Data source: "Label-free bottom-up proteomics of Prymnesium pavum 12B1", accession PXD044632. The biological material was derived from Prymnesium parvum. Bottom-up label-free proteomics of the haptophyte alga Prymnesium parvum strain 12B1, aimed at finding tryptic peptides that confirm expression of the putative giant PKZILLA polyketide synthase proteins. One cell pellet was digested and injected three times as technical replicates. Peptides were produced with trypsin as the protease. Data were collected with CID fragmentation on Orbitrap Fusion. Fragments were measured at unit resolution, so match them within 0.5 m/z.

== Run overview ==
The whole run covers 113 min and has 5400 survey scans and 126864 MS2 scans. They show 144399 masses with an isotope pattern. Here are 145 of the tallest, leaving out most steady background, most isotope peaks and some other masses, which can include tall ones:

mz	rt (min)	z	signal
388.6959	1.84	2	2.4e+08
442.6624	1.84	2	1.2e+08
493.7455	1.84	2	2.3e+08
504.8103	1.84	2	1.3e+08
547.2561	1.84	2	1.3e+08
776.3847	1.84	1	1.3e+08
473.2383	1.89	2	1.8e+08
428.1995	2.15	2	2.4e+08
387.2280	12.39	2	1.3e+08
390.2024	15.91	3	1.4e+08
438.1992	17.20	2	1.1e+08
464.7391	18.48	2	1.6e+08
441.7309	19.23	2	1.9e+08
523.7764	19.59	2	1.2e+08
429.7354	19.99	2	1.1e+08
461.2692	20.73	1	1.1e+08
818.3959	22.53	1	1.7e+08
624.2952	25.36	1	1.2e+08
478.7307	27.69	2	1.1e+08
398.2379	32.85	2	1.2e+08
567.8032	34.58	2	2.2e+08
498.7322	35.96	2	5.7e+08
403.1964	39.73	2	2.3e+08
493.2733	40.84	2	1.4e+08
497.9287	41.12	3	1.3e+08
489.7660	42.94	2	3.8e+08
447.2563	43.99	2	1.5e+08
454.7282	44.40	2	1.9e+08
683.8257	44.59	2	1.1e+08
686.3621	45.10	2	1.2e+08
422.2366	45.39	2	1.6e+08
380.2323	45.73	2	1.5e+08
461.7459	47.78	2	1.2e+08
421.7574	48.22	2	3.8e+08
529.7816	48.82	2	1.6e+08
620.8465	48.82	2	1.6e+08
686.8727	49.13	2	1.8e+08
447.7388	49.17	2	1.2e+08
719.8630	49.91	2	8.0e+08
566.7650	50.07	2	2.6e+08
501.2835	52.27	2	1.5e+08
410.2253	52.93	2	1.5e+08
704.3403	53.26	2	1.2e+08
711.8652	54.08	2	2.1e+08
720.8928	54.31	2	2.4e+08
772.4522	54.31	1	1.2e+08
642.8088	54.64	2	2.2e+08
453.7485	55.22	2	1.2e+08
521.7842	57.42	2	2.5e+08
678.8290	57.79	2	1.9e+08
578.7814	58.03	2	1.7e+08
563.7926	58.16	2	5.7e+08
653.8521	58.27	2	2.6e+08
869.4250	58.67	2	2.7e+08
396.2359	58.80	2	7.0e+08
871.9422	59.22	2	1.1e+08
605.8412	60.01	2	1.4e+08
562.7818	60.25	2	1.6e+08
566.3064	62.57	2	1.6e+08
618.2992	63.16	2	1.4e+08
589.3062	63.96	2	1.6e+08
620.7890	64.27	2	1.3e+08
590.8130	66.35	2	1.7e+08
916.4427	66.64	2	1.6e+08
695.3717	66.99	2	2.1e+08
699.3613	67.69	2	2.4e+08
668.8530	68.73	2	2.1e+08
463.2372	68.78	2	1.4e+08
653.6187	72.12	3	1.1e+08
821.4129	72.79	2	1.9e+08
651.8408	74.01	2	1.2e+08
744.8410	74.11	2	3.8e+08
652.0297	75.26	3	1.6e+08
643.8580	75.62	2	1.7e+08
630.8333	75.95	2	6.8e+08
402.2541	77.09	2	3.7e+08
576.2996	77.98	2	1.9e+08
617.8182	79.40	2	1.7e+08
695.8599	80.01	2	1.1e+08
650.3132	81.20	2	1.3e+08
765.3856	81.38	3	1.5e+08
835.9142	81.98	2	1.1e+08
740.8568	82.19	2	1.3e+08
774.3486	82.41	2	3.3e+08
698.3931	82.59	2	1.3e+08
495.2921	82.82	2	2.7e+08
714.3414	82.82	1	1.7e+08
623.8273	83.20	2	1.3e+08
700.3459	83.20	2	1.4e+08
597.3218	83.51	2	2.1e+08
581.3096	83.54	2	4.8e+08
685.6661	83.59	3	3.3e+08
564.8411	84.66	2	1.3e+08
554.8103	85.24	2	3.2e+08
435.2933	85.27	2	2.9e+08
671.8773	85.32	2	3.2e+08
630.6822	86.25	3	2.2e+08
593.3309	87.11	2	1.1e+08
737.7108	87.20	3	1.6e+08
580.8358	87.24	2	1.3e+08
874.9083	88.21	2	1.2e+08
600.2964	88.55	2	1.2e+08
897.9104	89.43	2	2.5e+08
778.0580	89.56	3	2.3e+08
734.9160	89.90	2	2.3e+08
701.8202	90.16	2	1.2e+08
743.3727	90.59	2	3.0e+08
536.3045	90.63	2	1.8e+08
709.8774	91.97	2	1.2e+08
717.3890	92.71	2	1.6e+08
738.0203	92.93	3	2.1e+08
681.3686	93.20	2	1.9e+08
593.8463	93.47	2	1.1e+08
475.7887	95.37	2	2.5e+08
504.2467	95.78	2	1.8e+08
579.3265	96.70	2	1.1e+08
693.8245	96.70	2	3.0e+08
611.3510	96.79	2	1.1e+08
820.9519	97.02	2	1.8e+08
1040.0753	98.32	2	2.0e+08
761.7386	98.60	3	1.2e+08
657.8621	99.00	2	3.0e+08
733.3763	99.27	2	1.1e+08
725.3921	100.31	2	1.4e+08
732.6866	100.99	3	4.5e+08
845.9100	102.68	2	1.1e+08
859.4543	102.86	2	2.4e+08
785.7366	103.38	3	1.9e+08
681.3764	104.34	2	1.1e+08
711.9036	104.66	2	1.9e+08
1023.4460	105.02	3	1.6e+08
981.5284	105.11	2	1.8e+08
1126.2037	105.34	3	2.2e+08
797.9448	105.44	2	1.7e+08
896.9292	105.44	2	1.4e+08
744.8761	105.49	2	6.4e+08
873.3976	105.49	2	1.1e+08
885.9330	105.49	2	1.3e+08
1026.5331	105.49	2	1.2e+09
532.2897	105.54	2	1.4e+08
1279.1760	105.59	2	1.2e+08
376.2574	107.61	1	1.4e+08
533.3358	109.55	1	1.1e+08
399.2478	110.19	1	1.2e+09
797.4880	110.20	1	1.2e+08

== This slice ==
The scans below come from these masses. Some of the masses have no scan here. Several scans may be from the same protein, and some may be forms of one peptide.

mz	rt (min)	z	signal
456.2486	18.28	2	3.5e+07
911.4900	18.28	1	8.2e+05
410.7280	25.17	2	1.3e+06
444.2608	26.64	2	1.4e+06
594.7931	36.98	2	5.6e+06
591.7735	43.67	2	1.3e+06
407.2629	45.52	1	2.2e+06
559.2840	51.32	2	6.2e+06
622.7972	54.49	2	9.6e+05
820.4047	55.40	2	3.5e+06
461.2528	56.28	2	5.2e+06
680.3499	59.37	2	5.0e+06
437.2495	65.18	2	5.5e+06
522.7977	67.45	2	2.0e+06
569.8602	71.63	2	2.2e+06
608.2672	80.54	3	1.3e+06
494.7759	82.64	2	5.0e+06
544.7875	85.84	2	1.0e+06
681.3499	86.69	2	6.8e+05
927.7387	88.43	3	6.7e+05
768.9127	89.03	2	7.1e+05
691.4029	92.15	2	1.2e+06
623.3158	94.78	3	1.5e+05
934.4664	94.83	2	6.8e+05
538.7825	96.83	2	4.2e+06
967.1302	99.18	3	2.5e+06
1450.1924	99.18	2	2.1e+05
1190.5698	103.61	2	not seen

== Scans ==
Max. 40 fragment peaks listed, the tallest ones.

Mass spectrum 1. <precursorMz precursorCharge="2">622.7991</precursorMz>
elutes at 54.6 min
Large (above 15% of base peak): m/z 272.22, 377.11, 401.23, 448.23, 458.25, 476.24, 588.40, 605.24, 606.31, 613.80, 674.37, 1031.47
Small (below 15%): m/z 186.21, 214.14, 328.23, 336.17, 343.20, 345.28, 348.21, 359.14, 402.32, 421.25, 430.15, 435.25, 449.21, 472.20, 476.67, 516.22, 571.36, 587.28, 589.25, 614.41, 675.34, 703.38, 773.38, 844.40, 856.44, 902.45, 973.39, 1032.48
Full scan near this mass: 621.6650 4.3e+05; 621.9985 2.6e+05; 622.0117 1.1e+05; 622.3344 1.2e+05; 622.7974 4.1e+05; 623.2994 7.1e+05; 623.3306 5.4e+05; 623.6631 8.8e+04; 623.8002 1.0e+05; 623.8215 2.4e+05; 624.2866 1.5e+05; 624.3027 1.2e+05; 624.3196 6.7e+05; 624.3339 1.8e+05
Ion assignments: 272.22 is y2 +PR, 401.23 is y3 +E, 674.37 is y5 +C(+57.02)I, 773.38 is y6 +V, 902.45 is y7 +E, 1031.47 is y8 +E, 516.22 is y8 2+, 214.14 is b2 +NV, 343.20 is b3 +E, 472.20 is b4 +E, 571.36 is b5 +V, 844.40 is b7 +C(+57.02)I, 973.39 is b8 +E, 186.21 is a2, 703.38 is a6, 613.80 is precursor-H2O 2+, 402.32 is y3 iso1, 675.34 is y5 iso1, 1032.48 is y8 iso1
Sequence: NVEEVC(+57.02)IEPR
Chance of being right: 0.99
Protein: 3-hydroxyisobutyryl-CoA hydrolase (AB1Y20_010623, A0AB34IRA8)

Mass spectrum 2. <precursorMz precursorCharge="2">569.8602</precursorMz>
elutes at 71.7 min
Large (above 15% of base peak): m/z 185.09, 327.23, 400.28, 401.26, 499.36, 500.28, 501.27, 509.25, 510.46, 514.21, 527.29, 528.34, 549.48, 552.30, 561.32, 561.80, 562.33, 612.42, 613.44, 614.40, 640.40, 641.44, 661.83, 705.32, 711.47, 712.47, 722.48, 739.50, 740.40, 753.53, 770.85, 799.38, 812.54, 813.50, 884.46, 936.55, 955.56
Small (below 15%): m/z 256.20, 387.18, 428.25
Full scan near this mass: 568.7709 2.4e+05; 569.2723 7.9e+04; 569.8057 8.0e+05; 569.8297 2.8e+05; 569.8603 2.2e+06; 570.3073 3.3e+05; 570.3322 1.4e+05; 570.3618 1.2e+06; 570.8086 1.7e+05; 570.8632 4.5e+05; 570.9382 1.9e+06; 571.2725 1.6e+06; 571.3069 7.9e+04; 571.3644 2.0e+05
Ion assignments: 400.28 is y4, 499.36 is y5 +V, 612.42 is y6 +L, 711.47 is y7 +V, 812.54 is y8 +T, 185.09 is b2 +IA, 256.20 is b3 +A, 327.23 is b4 +A, 428.25 is b5 +T, 527.29 is b6 +V, 640.40 is b7 +L, 739.50 is b8 +V, 936.55 is y10-H2O, 509.25 is b6-H2O
Sequence: IAAATVLVPVGK
Chance of being right: 0.99
Protein: Uncharacterized protein (AB1Y20_012889, A0AB34IJP6)

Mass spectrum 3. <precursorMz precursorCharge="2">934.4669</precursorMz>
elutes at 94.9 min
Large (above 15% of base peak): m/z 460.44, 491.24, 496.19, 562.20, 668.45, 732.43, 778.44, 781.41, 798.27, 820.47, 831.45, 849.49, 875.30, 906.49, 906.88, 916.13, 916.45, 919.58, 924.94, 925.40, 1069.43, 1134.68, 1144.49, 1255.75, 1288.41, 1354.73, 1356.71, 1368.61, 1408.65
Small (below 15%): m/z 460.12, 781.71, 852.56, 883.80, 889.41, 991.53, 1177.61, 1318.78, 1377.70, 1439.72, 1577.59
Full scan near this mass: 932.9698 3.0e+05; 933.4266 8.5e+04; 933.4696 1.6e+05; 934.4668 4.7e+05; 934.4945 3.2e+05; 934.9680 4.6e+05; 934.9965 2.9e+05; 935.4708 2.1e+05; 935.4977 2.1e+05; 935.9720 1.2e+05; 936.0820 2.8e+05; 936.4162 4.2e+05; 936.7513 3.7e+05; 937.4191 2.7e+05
Ion assignments: 491.24 is y5, 562.20 is y6 +A, 778.44 is y8 +SE, 849.49 is y9 +A, 906.49 is y10 +G, 1069.43 is y11 +Y, 1255.75 is y13 +SV, 1368.61 is y14 +I, 1177.61 is b12, 1377.70 is b14 +EA, 831.45 is y9-H2O, 889.41 is y10-NH3, 781.41 is b8-H2O, 925.40 is precursor-H2O 2+
Sequence: TLADVISVYGASEAGGTTR
Chance of being right: 0.99
Protein: RNA helicase (AB1Y20_015762, A0AB34K3W6)

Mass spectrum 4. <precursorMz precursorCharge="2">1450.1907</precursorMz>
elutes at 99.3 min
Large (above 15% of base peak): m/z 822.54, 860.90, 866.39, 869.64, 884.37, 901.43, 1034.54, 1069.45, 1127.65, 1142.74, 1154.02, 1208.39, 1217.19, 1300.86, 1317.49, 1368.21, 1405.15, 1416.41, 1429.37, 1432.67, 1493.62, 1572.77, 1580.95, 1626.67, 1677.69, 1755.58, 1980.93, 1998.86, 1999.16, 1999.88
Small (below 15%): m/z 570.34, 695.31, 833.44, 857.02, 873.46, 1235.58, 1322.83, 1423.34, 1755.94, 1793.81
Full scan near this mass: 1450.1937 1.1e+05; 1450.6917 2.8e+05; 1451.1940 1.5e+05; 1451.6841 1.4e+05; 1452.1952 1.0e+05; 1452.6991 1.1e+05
Ion assignments: 1069.45 is y11, 866.39 is y18 2+, 1999.16 is y21 +PGN, 1300.86 is y28 2+, 901.43 is b10, 857.02 is y18-H2O 2+, 1980.93 is y21-H2O, 570.34 is b6-NH3, 884.37 is b10-NH3, 873.46 is a10, 1572.77 is a18
Sequence: ANNEASASGVPGNTSTAATEGVALAEGLDPK
Chance of being right: 0.60
Protein: SAM domain-containing protein (AB1Y20_010210, A0AB34K6Q6), if the peptide is right

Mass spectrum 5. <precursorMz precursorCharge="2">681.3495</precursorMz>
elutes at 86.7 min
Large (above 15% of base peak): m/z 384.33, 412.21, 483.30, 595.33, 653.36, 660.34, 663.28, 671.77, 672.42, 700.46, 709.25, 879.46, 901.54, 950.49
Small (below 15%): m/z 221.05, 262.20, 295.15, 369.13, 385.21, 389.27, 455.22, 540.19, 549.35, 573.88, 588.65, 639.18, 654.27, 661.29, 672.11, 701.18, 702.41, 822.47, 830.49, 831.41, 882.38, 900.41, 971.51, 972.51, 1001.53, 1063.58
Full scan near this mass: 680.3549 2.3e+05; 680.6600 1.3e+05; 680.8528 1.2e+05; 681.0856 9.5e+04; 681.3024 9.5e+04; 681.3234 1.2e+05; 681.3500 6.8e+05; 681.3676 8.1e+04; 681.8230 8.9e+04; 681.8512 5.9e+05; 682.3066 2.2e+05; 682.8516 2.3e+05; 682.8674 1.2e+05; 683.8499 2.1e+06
Ion assignments: 262.20 is y2 +SR, 549.35 is y4 +TW, 709.25 is y5 +C(+57.02), 822.47 is y6 +L, 879.46 is y7 +G, 950.49 is y8 +A, 1063.58 is y9 +L, 412.21 is b5, 483.30 is b6 +A, 540.19 is b7 +G, 653.36 is b8 +L, 384.33 is a5, 672.42 is precursor-H2O 2+, 654.27 is b8 iso1
Sequence: VAGALAGLC(+57.02)TWSR
Chance of being right: 0.99
Protein: AAA+ ATPase domain-containing protein (AB1Y20_001654, A0AB34KE80)

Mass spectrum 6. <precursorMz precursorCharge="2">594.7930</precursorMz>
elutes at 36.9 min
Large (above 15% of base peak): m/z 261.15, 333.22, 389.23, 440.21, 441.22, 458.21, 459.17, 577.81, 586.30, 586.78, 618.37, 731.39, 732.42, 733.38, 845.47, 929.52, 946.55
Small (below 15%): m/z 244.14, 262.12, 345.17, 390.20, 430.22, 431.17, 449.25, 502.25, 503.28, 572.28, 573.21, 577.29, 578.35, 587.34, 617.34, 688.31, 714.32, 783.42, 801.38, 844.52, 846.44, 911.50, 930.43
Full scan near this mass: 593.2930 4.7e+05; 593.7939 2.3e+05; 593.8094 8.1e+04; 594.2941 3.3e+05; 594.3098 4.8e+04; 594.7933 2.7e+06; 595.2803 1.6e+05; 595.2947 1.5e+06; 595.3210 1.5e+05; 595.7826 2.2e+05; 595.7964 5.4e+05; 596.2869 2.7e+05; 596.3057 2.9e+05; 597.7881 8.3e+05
Ion assignments: 261.15 is y2 +NK, 389.23 is y3 +Q, 502.25 is y4 +L, 617.34 is y5 +D, 731.39 is y6 +N, 844.52 is y7 +I, 244.14 is b3 +GGE, 345.17 is b4 +T, 458.21 is b5 +I, 572.28 is b6 +N, 714.32 is y6-NH3, 440.21 is b5-H2O, 783.42 is b8-NH3, 911.50 is b9-NH3, 430.22 is a5, 586.78 is precursor-NH3 2+
Sequence: GGETINDLQNK
Chance of being right: 0.99
Protein: WW domain-containing protein (AB1Y20_014088, A0AB34IHF2)

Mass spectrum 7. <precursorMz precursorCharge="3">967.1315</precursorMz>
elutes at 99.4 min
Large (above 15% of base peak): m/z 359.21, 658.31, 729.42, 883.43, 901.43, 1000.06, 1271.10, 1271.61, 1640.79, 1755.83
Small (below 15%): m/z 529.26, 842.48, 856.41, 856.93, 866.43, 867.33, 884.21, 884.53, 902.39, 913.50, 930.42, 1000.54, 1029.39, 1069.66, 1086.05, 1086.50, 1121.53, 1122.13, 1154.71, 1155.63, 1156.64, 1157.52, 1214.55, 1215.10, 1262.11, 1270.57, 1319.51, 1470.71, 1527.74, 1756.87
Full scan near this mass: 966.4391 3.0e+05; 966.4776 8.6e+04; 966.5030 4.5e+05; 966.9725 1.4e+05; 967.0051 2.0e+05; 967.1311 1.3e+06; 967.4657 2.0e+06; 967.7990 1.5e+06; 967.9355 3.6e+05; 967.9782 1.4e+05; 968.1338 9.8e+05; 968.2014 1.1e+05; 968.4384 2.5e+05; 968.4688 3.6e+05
Ion assignments: 359.21 is y3 +DPK, 529.26 is y5 +GL, 729.42 is y7 +AE, 842.48 is y8 +L, 913.50 is y9 +A, 1069.66 is y11 +GV, 866.43 is y18 2+, 1000.06 is y21 2+ +PGN, 901.43 is b10, 1270.57 is b14, 1029.39 is b23 2+, 1086.50 is b24 2+ +L, 1214.55 is b27 2+ +AEG, 1271.10 is b28 2+ +L, 856.93 is y18-H2O 2+, 883.43 is b10-H2O, 1262.11 is b28-H2O 2+, 1319.51 is b29-H2O 2+, 658.31 is y6 or b7, 1121.53 is b25 2+ or y24 2+, 902.39 is b10 iso1
Sequence: ANNEASASGVPGNTSTAATEGVALAEGLDPK
Chance of being right: 0.90
Protein: SAM domain-containing protein (AB1Y20_010210, A0AB34K6Q6)

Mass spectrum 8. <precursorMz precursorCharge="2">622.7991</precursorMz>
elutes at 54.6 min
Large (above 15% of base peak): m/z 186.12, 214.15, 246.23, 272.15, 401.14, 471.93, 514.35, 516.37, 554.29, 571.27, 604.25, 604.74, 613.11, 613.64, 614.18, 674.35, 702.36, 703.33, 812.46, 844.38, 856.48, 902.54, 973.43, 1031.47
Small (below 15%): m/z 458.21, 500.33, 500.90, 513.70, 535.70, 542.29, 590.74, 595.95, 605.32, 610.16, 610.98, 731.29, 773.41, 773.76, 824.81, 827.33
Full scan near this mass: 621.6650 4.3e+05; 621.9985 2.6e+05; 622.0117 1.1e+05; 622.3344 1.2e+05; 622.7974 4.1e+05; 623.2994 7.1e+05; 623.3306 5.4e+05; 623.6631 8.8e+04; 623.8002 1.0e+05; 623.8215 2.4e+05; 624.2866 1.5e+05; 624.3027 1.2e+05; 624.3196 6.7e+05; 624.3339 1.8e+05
Same precursor as scan 1 and at about the same time. Recurring here: scan 1's b8, y2, y3, y5, y6, y7, y8 and y8 2+.
Ion assignments: 272.15 is y2 +PR, 401.14 is y3 +E, 514.35 is y4 +I, 674.35 is y5 +C(+57.02), 773.41 is y6 +V, 902.54 is y7 +E, 1031.47 is y8 +E, 516.37 is y8 2+, 214.15 is b2 +NV, 571.27 is b5 +EEV, 731.29 is b6 +C(+57.02), 844.38 is b7 +I, 973.43 is b8 +E, 554.29 is b5-NH3, 827.33 is b7-NH3, 186.12 is a2, 613.64 is precursor-H2O 2+
Sequence: NVEEVC(+57.02)IEPR
Chance of being right: 0.99
Protein: 3-hydroxyisobutyryl-CoA hydrolase (AB1Y20_010623, A0AB34IRA8)

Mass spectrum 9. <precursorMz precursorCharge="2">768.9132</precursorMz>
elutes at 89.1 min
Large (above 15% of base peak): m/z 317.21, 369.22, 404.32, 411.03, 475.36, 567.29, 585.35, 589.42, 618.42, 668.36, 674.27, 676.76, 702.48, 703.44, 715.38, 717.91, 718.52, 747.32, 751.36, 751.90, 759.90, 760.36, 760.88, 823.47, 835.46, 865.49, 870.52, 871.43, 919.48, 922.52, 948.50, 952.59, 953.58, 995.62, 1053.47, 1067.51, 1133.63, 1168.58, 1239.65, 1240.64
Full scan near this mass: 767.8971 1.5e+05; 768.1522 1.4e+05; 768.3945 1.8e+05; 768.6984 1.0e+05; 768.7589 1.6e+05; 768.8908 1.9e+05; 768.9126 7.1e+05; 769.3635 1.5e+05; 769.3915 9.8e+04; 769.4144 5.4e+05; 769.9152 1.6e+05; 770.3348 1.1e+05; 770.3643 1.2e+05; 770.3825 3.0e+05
Ion assignments: 317.21 is y3 +LGK, 404.32 is y4 +S, 475.36 is y5 +A, 589.42 is y6 +N, 702.48 is y7 +I, 865.49 is y8 +Y, 952.59 is y9 +S, 1067.51 is y10 +D, 1168.58 is y11 +T, 1239.65 is y12 +A, 676.76 is y13 2+ +L, 369.22 is b4, 585.35 is b6 +TD, 835.46 is b8 +SY, 948.50 is b9 +I, 1133.63 is b11 +NA, 567.29 is b6-H2O, 759.90 is precursor-H2O 2+, 703.44 is y7 iso1, 953.58 is y9 iso1, 1240.64 is y12 iso1
Sequence: ALLATDSYINASLGK
Chance of being right: 0.99
Protein: AAA+ ATPase domain-containing protein (AB1Y20_001654, A0AB34KE80)

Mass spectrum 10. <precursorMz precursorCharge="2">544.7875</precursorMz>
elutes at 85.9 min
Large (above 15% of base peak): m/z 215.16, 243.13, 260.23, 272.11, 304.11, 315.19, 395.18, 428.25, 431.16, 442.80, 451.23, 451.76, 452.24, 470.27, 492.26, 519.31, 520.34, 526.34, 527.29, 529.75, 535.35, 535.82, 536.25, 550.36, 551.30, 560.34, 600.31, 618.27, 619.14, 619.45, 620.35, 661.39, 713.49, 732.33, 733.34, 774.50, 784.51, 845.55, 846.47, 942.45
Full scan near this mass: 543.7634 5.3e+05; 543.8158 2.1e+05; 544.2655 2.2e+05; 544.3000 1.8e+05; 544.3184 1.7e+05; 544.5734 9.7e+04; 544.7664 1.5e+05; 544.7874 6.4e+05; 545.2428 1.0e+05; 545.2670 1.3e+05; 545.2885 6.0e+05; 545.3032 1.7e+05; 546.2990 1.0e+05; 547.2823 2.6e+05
Ion assignments: 260.23 is y2 +LK, 560.34 is y4 +NW, 661.39 is y5 +T, 774.50 is y6 +L, 451.76 is y7 2+ +Q, 315.19 is b3 +ADQ, 428.25 is b4 +L, 942.45 is b8, 243.13 is y2-NH3, 442.80 is y7-H2O 2+, 535.82 is precursor-H2O 2+
Sequence: ADQLTNWLK
Chance of being right: 0.99
Protein: AAA+ ATPase domain-containing protein (AB1Y20_001654, A0AB34KE80)

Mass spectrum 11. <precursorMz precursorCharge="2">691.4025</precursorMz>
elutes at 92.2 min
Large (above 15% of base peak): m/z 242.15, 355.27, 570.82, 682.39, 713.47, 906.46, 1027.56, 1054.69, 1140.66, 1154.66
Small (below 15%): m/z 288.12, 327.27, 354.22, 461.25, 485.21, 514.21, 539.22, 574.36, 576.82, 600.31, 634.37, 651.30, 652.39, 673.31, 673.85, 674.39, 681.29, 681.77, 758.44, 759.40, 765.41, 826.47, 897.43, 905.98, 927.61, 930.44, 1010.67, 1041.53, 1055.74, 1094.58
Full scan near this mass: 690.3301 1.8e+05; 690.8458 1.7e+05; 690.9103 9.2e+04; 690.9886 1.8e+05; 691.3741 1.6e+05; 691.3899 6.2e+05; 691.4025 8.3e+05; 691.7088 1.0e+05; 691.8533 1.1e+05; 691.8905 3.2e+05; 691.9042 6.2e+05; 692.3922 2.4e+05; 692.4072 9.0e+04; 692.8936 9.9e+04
Ion assignments: 485.21 is y4, 600.31 is y5 +D, 713.47 is y6 +L, 826.47 is y7 +I, 927.61 is y8 +T, 1041.53 is y9 +N, 1154.66 is y10 +L, 897.43 is b8, 1010.67 is b9 +I, 354.22 is y3-H2O, 539.22 is b5-NH3, 651.30 is b6-H2O, 652.39 is b6-NH3, 765.41 is b7-NH3, 682.39 is precursor-H2O 2+
Sequence: QVLNTILDIQPK
Chance of being right: 0.99
Protein: AAA+ ATPase domain-containing protein (AB1Y20_001654, A0AB34KE80)

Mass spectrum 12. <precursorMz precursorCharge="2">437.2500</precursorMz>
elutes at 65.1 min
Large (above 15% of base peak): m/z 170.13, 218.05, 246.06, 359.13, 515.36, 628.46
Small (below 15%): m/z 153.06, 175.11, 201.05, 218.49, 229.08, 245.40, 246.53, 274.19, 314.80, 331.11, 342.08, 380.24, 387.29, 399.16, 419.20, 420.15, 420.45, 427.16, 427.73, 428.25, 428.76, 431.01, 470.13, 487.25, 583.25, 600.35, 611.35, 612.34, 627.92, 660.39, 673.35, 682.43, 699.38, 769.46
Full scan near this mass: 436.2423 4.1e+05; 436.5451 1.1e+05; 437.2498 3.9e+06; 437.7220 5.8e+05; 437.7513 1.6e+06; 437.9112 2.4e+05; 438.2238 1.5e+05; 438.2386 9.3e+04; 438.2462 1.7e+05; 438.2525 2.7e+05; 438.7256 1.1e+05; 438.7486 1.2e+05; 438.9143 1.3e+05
Ion assignments: 175.11 is y1 +R, 274.19 is y2 +V, 387.29 is y3 +I, 515.36 is y4 +Q, 628.46 is y5 +L, 380.24 is y6 2+ +M, 246.06 is b2 +NM, 359.13 is b3 +L, 487.25 is b4 +Q, 600.35 is b5 +I, 699.38 is b6 +V, 229.08 is b2-NH3, 218.05 is a2, 331.11 is a3, 428.25 is precursor-H2O 2+
Sequence: NMLQIVR
Chance of being right: 0.99
Protein: SAM domain-containing protein (AB1Y20_010210, A0AB34K6Q6)

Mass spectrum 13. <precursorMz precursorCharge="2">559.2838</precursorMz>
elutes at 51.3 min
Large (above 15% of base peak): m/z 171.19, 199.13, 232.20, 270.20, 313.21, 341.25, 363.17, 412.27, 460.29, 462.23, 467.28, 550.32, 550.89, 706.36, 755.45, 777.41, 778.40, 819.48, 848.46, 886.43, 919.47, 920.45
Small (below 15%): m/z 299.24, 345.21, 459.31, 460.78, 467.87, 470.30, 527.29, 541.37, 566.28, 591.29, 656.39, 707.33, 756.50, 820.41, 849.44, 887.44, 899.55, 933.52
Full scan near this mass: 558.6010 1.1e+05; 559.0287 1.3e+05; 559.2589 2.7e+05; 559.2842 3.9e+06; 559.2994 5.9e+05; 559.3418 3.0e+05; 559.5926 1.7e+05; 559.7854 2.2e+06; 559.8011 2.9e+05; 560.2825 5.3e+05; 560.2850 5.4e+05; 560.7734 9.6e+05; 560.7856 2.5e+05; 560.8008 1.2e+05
Ion assignments: 232.20 is y2 +GR, 363.17 is y3 +M, 462.23 is y4 +V, 591.29 is y5 +E, 706.36 is y6 +D, 777.41 is y7 +A, 848.46 is y8 +A, 919.47 is y9 +A, 460.29 is y9 2+, 199.13 is b2 +VV, 270.20 is b3 +A, 341.25 is b4 +A, 412.27 is b5 +A, 527.29 is b6 +D, 656.39 is b7 +E, 755.45 is b8 +V, 886.43 is b9 +M, 345.21 is y3-H2O, 171.19 is a2, 313.21 is a4, 550.32 is precursor-H2O 2+, 707.33 is y6 iso1, 756.50 is b8 iso1, 778.40 is y7 iso1, 849.44 is y8 iso1, 887.44 is b9 iso1, 920.45 is y9 iso1
Sequence: VVAAADEVMGR
Chance of being right: 0.99
Protein: SAM domain-containing protein (AB1Y20_010210, A0AB34K6Q6)

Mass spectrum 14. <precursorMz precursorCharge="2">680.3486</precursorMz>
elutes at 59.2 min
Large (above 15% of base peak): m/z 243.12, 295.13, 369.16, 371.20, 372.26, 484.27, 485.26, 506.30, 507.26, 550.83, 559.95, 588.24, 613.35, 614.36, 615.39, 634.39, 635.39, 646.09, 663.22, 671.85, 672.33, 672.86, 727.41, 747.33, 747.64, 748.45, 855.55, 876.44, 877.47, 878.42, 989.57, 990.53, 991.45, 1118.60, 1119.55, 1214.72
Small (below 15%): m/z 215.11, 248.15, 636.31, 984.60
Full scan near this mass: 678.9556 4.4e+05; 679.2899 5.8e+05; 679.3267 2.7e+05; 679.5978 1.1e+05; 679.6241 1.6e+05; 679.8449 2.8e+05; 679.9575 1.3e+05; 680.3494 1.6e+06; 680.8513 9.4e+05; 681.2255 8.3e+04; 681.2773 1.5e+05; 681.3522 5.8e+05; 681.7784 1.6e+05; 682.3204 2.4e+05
Ion assignments: 248.15 is y2 +TK, 506.30 is y4 +EE, 634.39 is y5 +Q, 747.33 is y6 +L, 876.44 is y7 +E, 989.57 is y8 +I, 243.12 is b2 +LE, 371.20 is b3 +Q, 484.27 is b4 +I, 613.35 is b5 +E, 215.11 is a2, 671.85 is precursor-H2O 2+, 672.33 is precursor-NH3 2+
Sequence: LEQIELQEETK
Chance of being right: 0.99
Protein: SAM domain-containing protein (AB1Y20_010210, A0AB34K6Q6)

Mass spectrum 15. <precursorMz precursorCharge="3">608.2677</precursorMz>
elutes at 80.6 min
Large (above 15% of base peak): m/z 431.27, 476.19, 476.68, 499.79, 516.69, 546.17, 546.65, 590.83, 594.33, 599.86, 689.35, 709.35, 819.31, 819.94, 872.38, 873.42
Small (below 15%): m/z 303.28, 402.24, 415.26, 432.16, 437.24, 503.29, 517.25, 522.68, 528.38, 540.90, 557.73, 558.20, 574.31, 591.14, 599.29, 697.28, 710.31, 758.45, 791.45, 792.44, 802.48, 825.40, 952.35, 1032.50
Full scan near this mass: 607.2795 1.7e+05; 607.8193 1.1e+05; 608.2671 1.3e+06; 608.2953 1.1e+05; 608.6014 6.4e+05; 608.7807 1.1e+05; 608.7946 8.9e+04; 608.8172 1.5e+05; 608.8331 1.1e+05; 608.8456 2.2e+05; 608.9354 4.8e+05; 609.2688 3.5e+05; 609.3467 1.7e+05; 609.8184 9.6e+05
Ion assignments: 303.28 is y2 +QR, 431.27 is y3 +Q, 594.33 is y4 +Y, 709.35 is y5 +D, 872.38 is y6 +Y, 1032.50 is y7 +C(+57.02), 516.69 is y7 2+, 819.31 is y12 2+, 546.65 is y12 3+, 791.45 is b7, 476.19 is b8 2+ +C(+57.02), 557.73 is b9 2+ +Y, 697.28 is b11 2+ +DY, 432.16 is y3 iso1, 710.31 is y5 iso1
Sequence: DAPAHWLC(+57.02)YDYQQR
Chance of being right: 0.99
Protein: SAM domain-containing protein (AB1Y20_010210, A0AB34K6Q6)

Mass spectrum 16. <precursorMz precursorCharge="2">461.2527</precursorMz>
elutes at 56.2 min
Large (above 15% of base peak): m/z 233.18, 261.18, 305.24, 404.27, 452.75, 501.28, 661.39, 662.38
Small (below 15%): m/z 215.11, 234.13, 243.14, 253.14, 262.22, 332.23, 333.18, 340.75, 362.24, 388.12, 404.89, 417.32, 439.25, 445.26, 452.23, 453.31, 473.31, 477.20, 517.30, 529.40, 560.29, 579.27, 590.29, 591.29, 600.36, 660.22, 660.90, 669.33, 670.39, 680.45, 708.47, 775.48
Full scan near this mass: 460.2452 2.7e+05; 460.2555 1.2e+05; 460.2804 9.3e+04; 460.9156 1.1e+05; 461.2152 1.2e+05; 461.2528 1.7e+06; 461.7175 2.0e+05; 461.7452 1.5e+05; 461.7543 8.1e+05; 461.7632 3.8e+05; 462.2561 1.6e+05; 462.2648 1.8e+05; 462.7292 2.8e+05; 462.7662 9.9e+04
Ion assignments: 362.24 is y4, 477.20 is y5 +D, 590.29 is y6 +L, 661.39 is y7 +A, 261.18 is b2 +FI, 332.23 is b3 +A, 445.26 is b4 +L, 560.29 is b5 +D, 243.14 is b2-H2O, 233.18 is a2, 452.23 is precursor-H2O 2+, 591.29 is y6 iso1, 662.38 is y7 iso1
Sequence: FIALDASGK
Chance of being right: 0.98
Protein: SAM domain-containing protein (AB1Y20_010210, A0AB34K6Q6)

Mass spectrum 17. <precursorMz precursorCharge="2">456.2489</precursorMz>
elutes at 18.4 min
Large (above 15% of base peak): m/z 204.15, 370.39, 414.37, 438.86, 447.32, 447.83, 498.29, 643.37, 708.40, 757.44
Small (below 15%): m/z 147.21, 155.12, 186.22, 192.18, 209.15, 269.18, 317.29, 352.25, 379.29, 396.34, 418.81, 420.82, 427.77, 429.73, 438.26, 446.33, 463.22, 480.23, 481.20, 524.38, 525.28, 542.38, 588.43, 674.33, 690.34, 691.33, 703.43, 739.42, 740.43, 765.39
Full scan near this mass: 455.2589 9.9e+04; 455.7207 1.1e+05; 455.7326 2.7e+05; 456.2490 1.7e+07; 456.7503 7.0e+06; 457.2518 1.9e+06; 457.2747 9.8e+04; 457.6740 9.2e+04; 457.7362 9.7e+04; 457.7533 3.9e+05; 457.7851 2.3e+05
Ion assignments: 147.21 is y1 +K, 204.15 is y2 +G, 317.29 is y3 +L, 414.37 is y4 +P, 542.38 is y5 +Q, 643.37 is y6 +T, 757.44 is y7 +N, 379.29 is y7 2+, 427.77 is y8 2+ +P, 155.12 is b2 +GP, 269.18 is b3 +N, 498.29 is b5 +TQ, 708.40 is b7 +PL, 765.39 is b8 +G, 186.22 is y2-H2O, 396.34 is y4-H2O, 525.28 is y5-NH3, 739.42 is y7-H2O, 352.25 is b4-H2O, 480.23 is b5-H2O, 690.34 is b7-H2O, 370.39 is y7-H2O 2+ or b4, 447.32 is precursor-H2O 2+
Sequence: GPNTQPLGK
Chance of being right: 0.99
Protein: 40S ribosomal protein S30 (AB1Y20_021639, A0AB34JMS7)

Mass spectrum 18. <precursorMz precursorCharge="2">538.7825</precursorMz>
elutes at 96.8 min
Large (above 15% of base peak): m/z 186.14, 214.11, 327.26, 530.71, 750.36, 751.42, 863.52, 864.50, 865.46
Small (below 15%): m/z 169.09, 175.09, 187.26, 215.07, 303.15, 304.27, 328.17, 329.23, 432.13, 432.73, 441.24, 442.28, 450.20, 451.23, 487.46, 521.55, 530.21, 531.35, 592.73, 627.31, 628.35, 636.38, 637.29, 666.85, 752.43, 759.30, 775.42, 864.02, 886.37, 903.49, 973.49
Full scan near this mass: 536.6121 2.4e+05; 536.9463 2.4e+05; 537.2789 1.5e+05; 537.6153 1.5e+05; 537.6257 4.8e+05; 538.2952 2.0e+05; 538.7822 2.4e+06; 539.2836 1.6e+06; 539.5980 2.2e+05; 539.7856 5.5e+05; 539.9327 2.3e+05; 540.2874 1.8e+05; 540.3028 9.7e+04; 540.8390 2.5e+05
Ion assignments: 175.09 is y1 +R, 303.15 is y2 +Q, 450.20 is y3 +F, 636.38 is y4 +W, 750.36 is y5 +N, 863.52 is y6 +L, 214.11 is b2 +NV, 327.26 is b3 +L, 441.24 is b4 +N, 627.31 is b5 +W, 186.14 is a2
Sequence: NVLNWFQR
Chance of being right: 0.99
Protein: NADH:ubiquinone oxidoreductase-like 20kDa subunit domain-containing protein (AB1Y20_007999, A0AB34ISY9)

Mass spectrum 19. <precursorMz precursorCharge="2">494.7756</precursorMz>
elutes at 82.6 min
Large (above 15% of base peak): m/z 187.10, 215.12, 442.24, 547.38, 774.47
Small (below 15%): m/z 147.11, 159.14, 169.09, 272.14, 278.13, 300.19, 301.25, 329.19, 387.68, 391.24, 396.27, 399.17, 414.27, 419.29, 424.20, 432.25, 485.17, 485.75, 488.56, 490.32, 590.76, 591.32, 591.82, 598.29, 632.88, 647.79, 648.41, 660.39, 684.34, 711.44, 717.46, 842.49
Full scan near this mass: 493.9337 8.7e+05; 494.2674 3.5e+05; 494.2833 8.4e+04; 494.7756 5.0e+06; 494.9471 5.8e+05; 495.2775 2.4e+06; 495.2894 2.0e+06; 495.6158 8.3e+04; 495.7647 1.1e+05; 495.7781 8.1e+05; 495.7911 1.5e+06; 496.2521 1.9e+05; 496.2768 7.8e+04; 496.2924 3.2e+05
Ion assignments: 147.11 is y1 +K, 278.13 is y2 +M, 391.24 is y3 +L, 490.32 is y4 +V, 547.38 is y5 +G, 660.39 is y6 +I, 717.46 is y7 +G, 774.47 is y8 +G, 215.12 is b2 +DV, 272.14 is b3 +G, 329.19 is b4 +G, 442.24 is b5 +I, 598.29 is b7 +GV, 711.44 is b8 +L, 842.49 is b9 +M, 424.20 is b5-H2O, 187.10 is a2, 414.27 is a5, 485.75 is precursor-H2O 2+
Sequence: DVGGIGVLMK
Chance of being right: 0.99
Protein: SAM domain-containing protein (AB1Y20_010210, A0AB34K6Q6)

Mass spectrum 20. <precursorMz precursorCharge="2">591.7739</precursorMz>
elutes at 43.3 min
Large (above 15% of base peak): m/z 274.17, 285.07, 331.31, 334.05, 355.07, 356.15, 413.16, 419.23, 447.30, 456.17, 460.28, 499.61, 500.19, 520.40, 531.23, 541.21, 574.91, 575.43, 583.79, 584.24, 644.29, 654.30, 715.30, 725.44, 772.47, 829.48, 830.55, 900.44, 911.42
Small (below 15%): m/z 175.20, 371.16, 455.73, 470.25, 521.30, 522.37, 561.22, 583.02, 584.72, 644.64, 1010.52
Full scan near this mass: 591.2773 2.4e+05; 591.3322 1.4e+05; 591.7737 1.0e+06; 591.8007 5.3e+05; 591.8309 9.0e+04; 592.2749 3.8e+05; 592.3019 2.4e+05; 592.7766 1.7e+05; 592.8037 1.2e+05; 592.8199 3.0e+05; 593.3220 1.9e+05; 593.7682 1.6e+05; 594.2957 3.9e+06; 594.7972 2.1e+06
Ion assignments: -
Sequence: no reliable match

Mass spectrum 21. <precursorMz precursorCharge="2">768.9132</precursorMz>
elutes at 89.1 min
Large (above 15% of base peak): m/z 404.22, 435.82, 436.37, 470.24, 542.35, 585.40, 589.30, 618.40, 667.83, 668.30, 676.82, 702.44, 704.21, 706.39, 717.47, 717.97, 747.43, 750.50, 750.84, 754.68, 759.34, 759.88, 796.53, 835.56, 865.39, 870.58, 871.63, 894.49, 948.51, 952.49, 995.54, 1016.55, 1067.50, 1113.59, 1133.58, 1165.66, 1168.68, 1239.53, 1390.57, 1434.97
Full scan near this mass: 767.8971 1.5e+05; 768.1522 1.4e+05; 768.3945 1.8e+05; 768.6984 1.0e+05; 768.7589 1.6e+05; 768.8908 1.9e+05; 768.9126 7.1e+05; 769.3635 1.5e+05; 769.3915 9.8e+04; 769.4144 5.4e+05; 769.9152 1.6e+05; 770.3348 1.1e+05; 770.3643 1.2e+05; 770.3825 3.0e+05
Same precursor as scan 9 and at about the same time. Shared peaks include that scan's y6, y7, y8, y9, y10, y11, y12 and y13 2+.
Ion assignments: 404.22 is y4, 589.30 is y6 +NA, 702.44 is y7 +I, 865.39 is y8 +Y, 952.49 is y9 +S, 1067.50 is y10 +D, 1168.68 is y11 +T, 1239.53 is y12 +A, 676.82 is y13 2+ +L, 470.24 is b5, 585.40 is b6 +D, 948.51 is b9 +SYI, 1133.58 is b11 +NA, 1390.57 is b14 +SLG, 759.88 is precursor-H2O 2+
Sequence: ALLATDSYINASLGK
Chance of being right: 0.99
Protein: AAA+ ATPase domain-containing protein (AB1Y20_001654, A0AB34KE80)

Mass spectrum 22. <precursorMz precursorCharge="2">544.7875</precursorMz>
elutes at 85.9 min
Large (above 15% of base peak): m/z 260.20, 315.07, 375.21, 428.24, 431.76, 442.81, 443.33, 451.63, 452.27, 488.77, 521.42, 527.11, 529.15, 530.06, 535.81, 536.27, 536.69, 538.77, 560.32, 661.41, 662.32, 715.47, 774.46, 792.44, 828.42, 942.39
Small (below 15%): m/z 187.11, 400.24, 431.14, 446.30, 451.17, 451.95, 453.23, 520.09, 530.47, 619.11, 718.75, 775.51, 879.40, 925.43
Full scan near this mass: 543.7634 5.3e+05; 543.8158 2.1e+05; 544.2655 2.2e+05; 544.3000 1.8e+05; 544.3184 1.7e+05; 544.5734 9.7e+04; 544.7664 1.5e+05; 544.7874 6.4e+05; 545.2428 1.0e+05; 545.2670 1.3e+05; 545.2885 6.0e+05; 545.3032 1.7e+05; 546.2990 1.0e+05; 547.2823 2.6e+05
Same precursor as scan 10 and at about the same time. Recurring here: scan 10's b3, b4, b8, y2, y4, y5, y6 and y7 2+.
Ion assignments: 260.20 is y2 +LK, 446.30 is y3 +W, 560.32 is y4 +N, 661.41 is y5 +T, 774.46 is y6 +L, 451.95 is y7 2+ +Q, 187.11 is b2 +AD, 315.07 is b3 +Q, 428.24 is b4 +L, 529.15 is b5 +T, 942.39 is b8 +NWL, 925.43 is b8-NH3, 400.24 is a4, 535.81 is precursor-H2O 2+, 662.32 is y5 iso1, 775.51 is y6 iso1
Sequence: ADQLTNWLK
Chance of being right: 0.99
Protein: AAA+ ATPase domain-containing protein (AB1Y20_001654, A0AB34KE80)

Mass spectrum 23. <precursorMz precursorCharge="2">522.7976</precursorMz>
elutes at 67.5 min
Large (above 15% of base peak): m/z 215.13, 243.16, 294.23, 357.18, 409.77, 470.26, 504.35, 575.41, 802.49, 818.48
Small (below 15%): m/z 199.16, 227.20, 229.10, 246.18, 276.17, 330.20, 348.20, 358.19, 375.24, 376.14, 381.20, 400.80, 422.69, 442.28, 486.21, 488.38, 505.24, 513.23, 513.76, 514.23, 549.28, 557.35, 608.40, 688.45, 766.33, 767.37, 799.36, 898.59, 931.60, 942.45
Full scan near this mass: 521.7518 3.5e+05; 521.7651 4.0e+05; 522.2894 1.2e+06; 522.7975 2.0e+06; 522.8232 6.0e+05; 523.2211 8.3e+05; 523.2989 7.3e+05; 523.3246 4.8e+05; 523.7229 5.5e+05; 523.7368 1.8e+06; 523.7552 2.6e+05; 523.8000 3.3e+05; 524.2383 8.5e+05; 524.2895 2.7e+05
Ion assignments: 246.18 is y2 +VK, 375.24 is y3 +E, 488.38 is y4 +L, 575.41 is y5 +S, 688.45 is y6 +I, 802.49 is y7 +N, 931.60 is y8 +E, 243.16 is b2 +LE, 357.18 is b3 +N, 470.26 is b4 +I, 799.36 is b7 +SLE, 898.59 is b8 +V, 229.10 is y2-NH3, 215.13 is a2, 442.28 is a4, 513.76 is precursor-H2O 2+
Sequence: LENISLEVK
Chance of being right: 0.99
Protein: Uncharacterized protein (AB1Y20_012889, A0AB34IJP6)

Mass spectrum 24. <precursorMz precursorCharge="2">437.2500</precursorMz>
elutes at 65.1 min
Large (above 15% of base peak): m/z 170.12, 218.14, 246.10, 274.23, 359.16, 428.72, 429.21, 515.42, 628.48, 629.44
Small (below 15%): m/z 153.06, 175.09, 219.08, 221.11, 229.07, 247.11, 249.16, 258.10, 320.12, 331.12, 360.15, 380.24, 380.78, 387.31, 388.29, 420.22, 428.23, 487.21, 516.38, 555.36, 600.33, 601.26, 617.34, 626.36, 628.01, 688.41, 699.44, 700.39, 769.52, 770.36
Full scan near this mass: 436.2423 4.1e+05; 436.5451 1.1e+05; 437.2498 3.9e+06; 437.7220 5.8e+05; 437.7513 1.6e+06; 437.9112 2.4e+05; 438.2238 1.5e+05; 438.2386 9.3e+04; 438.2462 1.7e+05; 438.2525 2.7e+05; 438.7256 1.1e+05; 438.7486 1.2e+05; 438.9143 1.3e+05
The same precursor as scan 12 and at about the same time. Recurring here: that scan's b5, b6, y1, y2, y3, y4, y5 and y6 2+.
Ion assignments: 175.09 is y1 +R, 274.23 is y2 +V, 387.31 is y3 +I, 515.42 is y4 +Q, 628.48 is y5 +L, 380.24 is y6 2+ +M, 246.10 is b2 +NM, 359.16 is b3 +L, 487.21 is b4 +Q, 600.33 is b5 +I, 699.44 is b6 +V, 229.07 is b2-NH3, 218.14 is a2, 331.12 is a3, 428.23 is precursor-H2O 2+, 429.21 is precursor-NH3 2+, 360.15 is b3 iso1, 388.29 is y3 iso1, 516.38 is y4 iso1, 629.44 is y5 iso1
Sequence: NMLQIVR
Chance of being right: 0.99
Protein: SAM domain-containing protein (AB1Y20_010210, A0AB34K6Q6)

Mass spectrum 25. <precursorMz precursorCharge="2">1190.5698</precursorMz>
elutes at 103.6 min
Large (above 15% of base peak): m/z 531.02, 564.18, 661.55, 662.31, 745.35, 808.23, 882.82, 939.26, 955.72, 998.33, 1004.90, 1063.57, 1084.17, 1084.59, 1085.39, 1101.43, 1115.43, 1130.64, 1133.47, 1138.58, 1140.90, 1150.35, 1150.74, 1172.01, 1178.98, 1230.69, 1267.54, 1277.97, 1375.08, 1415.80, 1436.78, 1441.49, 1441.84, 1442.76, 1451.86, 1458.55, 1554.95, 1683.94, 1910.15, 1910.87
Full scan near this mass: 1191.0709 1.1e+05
Ion assignments: 745.35 is y6, 1130.64 is y10, 1441.84 is y13 +PDV, 1554.95 is y14 +L, 1683.94 is y15 +E, 1910.15 is y17 +PE, 955.72 is y17 2+, 939.26 is b8, 808.23 is b7-H2O, 1133.47 is b10-H2O, 1442.76 is y13 iso1
Sequence: EPEDPEELPDVSLANENELLK
Chance of being right: 0.90
Protein: Uncharacterized protein (AB1Y20_012889, A0AB34IJP6)

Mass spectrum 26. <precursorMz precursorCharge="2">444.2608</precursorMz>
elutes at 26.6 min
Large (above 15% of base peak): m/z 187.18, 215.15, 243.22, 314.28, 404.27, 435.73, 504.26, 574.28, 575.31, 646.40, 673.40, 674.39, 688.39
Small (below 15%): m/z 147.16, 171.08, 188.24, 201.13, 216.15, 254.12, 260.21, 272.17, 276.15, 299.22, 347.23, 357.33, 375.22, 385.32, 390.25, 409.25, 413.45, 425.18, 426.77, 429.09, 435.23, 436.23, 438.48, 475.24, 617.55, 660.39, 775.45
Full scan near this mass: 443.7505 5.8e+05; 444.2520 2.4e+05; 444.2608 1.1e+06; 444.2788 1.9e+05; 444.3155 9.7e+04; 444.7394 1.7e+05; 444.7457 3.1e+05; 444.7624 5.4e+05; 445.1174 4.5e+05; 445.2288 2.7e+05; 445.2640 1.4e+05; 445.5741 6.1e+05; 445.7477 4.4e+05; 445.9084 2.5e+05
Ion assignments: 147.16 is y1 +K, 276.15 is y2 +E, 404.27 is y3 +Q, 475.24 is y4 +A, 574.28 is y5 +V, 673.40 is y6 +V, 215.15 is b2 +TL, 314.28 is b3 +V, 187.18 is a2, 435.73 is precursor-H2O 2+, 575.31 is y5 iso1, 674.39 is y6 iso1
Sequence: TLVVAQEK
Chance of being right: 0.99
Protein: AAA+ ATPase domain-containing protein (AB1Y20_001654, A0AB34KE80)

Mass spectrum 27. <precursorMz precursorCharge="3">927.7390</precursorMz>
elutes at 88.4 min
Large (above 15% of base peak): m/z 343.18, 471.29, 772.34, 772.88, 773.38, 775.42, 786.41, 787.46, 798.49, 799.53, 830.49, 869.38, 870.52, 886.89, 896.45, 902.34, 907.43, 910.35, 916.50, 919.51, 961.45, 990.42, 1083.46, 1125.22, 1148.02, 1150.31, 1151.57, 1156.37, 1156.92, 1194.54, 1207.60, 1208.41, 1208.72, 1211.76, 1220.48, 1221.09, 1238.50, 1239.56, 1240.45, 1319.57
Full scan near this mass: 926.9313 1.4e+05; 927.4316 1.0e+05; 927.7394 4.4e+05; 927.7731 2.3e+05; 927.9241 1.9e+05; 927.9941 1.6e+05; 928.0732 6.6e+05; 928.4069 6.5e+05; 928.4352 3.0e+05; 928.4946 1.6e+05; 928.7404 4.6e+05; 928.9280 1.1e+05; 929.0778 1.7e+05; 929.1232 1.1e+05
Ion assignments: 343.18 is y4, 471.29 is y5 +K, 786.41 is y7 +WE, 772.34 is y14 2+, 775.42 is b7, 961.45 is b8 +W, 1238.50 is b10 +YN, 1156.37 is b19 2+, 896.45 is y8-H2O, 902.34 is y16-NH3 2+ or y16-H2O 2+, 1220.48 is b20 2+ or b10-H2O
Sequence: THDGNSYWYNPQTDTSQWEKPAGV
Chance of being right: 0.90
Protein: WW domain-containing protein (AB1Y20_014088, A0AB34IHF2)

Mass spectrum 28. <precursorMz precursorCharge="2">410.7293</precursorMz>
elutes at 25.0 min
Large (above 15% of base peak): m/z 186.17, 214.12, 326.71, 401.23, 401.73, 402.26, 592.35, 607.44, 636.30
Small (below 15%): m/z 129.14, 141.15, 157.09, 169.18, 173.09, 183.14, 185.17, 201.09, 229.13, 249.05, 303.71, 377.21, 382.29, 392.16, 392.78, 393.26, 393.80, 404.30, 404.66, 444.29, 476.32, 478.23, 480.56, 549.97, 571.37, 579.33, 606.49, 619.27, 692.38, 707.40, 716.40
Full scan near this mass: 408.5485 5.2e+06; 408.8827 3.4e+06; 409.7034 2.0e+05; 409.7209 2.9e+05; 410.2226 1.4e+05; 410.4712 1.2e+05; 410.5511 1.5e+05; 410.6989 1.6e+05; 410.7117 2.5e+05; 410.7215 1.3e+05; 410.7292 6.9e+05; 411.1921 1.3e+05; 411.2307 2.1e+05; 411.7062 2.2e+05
Ion assignments: 444.29 is y4, 607.44 is y5 +Y, 214.12 is b2 +NV, 377.21 is b3 +Y, 476.32 is b4 +V, 129.14 is y1-H2O, 186.17 is a2, 401.73 is precursor-H2O 2+
Sequence: NVYVTPK
Chance of being right: 0.75
Protein: AAA+ ATPase domain-containing protein (AB1Y20_001654, A0AB34KE80), if the peptide is right

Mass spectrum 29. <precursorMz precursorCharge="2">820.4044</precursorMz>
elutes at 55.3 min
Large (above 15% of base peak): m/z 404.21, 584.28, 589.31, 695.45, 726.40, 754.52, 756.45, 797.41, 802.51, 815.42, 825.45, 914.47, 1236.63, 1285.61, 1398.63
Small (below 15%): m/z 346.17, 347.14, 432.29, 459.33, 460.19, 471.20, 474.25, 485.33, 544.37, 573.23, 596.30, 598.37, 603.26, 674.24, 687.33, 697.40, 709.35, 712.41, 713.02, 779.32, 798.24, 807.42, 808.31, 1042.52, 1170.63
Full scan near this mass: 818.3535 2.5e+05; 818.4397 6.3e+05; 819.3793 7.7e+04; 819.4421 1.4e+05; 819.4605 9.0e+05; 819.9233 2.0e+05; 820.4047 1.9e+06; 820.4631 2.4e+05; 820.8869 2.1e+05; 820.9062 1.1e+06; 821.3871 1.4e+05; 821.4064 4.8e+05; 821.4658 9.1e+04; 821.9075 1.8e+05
Ion assignments: 404.21 is y3 +PC(+57.02)K, 589.31 is y5 +GQ, 815.42 is y7 +PE, 914.47 is y8 +V, 1042.52 is y9 +Q, 1170.63 is y10 +Q, 1285.61 is y11 +D, 1398.63 is y12 +I, 598.37 is b5, 726.40 is b6 +Q, 825.45 is b7 +V, 1236.63 is b11, 709.35 is b6-NH3, 807.42 is b7-H2O
Sequence: IQIDQQVPEGQPC(+57.02)K
Chance of being right: 0.99
Protein: WW domain-containing protein (AB1Y20_014088, A0AB34IHF2)

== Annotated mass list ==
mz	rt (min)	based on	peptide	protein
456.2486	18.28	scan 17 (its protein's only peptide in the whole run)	GPNTQPLGK	40S ribosomal protein S30 (A0AB34JMS7) (rests on one peptide)
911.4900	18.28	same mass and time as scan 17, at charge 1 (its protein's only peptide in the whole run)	GPNTQPLGK	40S ribosomal protein S30 (A0AB34JMS7) (rests on one peptide)
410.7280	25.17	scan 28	NVYVTPK (uncertain)	AAA+ ATPase domain-containing protein (A0AB34KE80), if the peptide is right
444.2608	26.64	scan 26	TLVVAQEK	AAA+ ATPase domain-containing protein (A0AB34KE80)
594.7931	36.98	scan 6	GGETINDLQNK	WW domain-containing protein (A0AB34IHF2)
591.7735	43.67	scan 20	no label	-
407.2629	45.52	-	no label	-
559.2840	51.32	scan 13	VVAAADEVMGR	SAM domain-containing protein (A0AB34K6Q6)
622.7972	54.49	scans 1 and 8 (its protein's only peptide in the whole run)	NVEEVC(+57.02)IEPR	3-hydroxyisobutyryl-CoA hydrolase (A0AB34IRA8) (rests on one peptide)
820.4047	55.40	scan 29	IQIDQQVPEGQPC(+57.02)K	WW domain-containing protein (A0AB34IHF2)
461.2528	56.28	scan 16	FIALDASGK	SAM domain-containing protein (A0AB34K6Q6)
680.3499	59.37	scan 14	LEQIELQEETK	SAM domain-containing protein (A0AB34K6Q6)
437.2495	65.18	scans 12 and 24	NMLQIVR	SAM domain-containing protein (A0AB34K6Q6)
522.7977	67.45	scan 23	LENISLEVK	Uncharacterized protein (A0AB34IJP6)
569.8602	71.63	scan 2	IAAATVLVPVGK	Uncharacterized protein (A0AB34IJP6)
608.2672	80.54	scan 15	DAPAHWLC(+57.02)YDYQQR	SAM domain-containing protein (A0AB34K6Q6)
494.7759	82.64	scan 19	DVGGIGVLMK	SAM domain-containing protein (A0AB34K6Q6)
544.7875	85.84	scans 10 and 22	ADQLTNWLK	AAA+ ATPase domain-containing protein (A0AB34KE80)
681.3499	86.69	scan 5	VAGALAGLC(+57.02)TWSR	AAA+ ATPase domain-containing protein (A0AB34KE80)
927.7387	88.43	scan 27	THDGNSYWYNPQTDTSQWEKPAGV	WW domain-containing protein (A0AB34IHF2)
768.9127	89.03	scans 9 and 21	ALLATDSYINASLGK	AAA+ ATPase domain-containing protein (A0AB34KE80)
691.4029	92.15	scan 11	QVLNTILDIQPK	AAA+ ATPase domain-containing protein (A0AB34KE80)
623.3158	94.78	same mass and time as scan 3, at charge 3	TLADVISVYGASEAGGTTR	RNA helicase (A0AB34K3W6)
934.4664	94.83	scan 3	TLADVISVYGASEAGGTTR	RNA helicase (A0AB34K3W6)
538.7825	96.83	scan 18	NVLNWFQR	NADH:ubiquinone oxidoreductase-like 20kDa subunit domain-containing protein (A0AB34ISY9)
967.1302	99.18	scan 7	ANNEASASGVPGNTSTAATEGVALAEGLDPK	SAM domain-containing protein (A0AB34K6Q6)
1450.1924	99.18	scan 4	ANNEASASGVPGNTSTAATEGVALAEGLDPK (uncertain)	SAM domain-containing protein (A0AB34K6Q6), if the peptide is right
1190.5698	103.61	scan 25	EPEDPEELPDVSLANENELLK	Uncharacterized protein (A0AB34IJP6)

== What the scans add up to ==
- Scans 2, 23 and 25: 3 peptides of Uncharacterized protein (AB1Y20_012889, A0AB34IJP6). These scans cover residues 41-49, 243-254 and 411-431 of its 449 residues.
- Scans 5, 9, 10, 11, 21, 22 and 26: 5 peptides of AAA+ ATPase domain-containing protein (AB1Y20_001654, A0AB34KE80). These scans cover residues 3093-3100, 3268-3280, 3878-3892, 4205-4216 and 4341-4349 of its 4505 residues. Scan 28 may belong here too.
- Scans 6, 27 and 29: 3 peptides of WW domain-containing protein (AB1Y20_014088, A0AB34IHF2). These scans cover residues 48-58, 63-76 and 225-248 of its 248 residues.
- Scans 7, 12, 13, 14, 15, 16, 19 and 24: 7 peptides of SAM domain-containing protein (AB1Y20_010210, A0AB34K6Q6). These scans cover residues 127-137, 226-256, 264-272, 342-365, 383-389 and 408-418 of its 460 residues. Scan 4 may belong here too.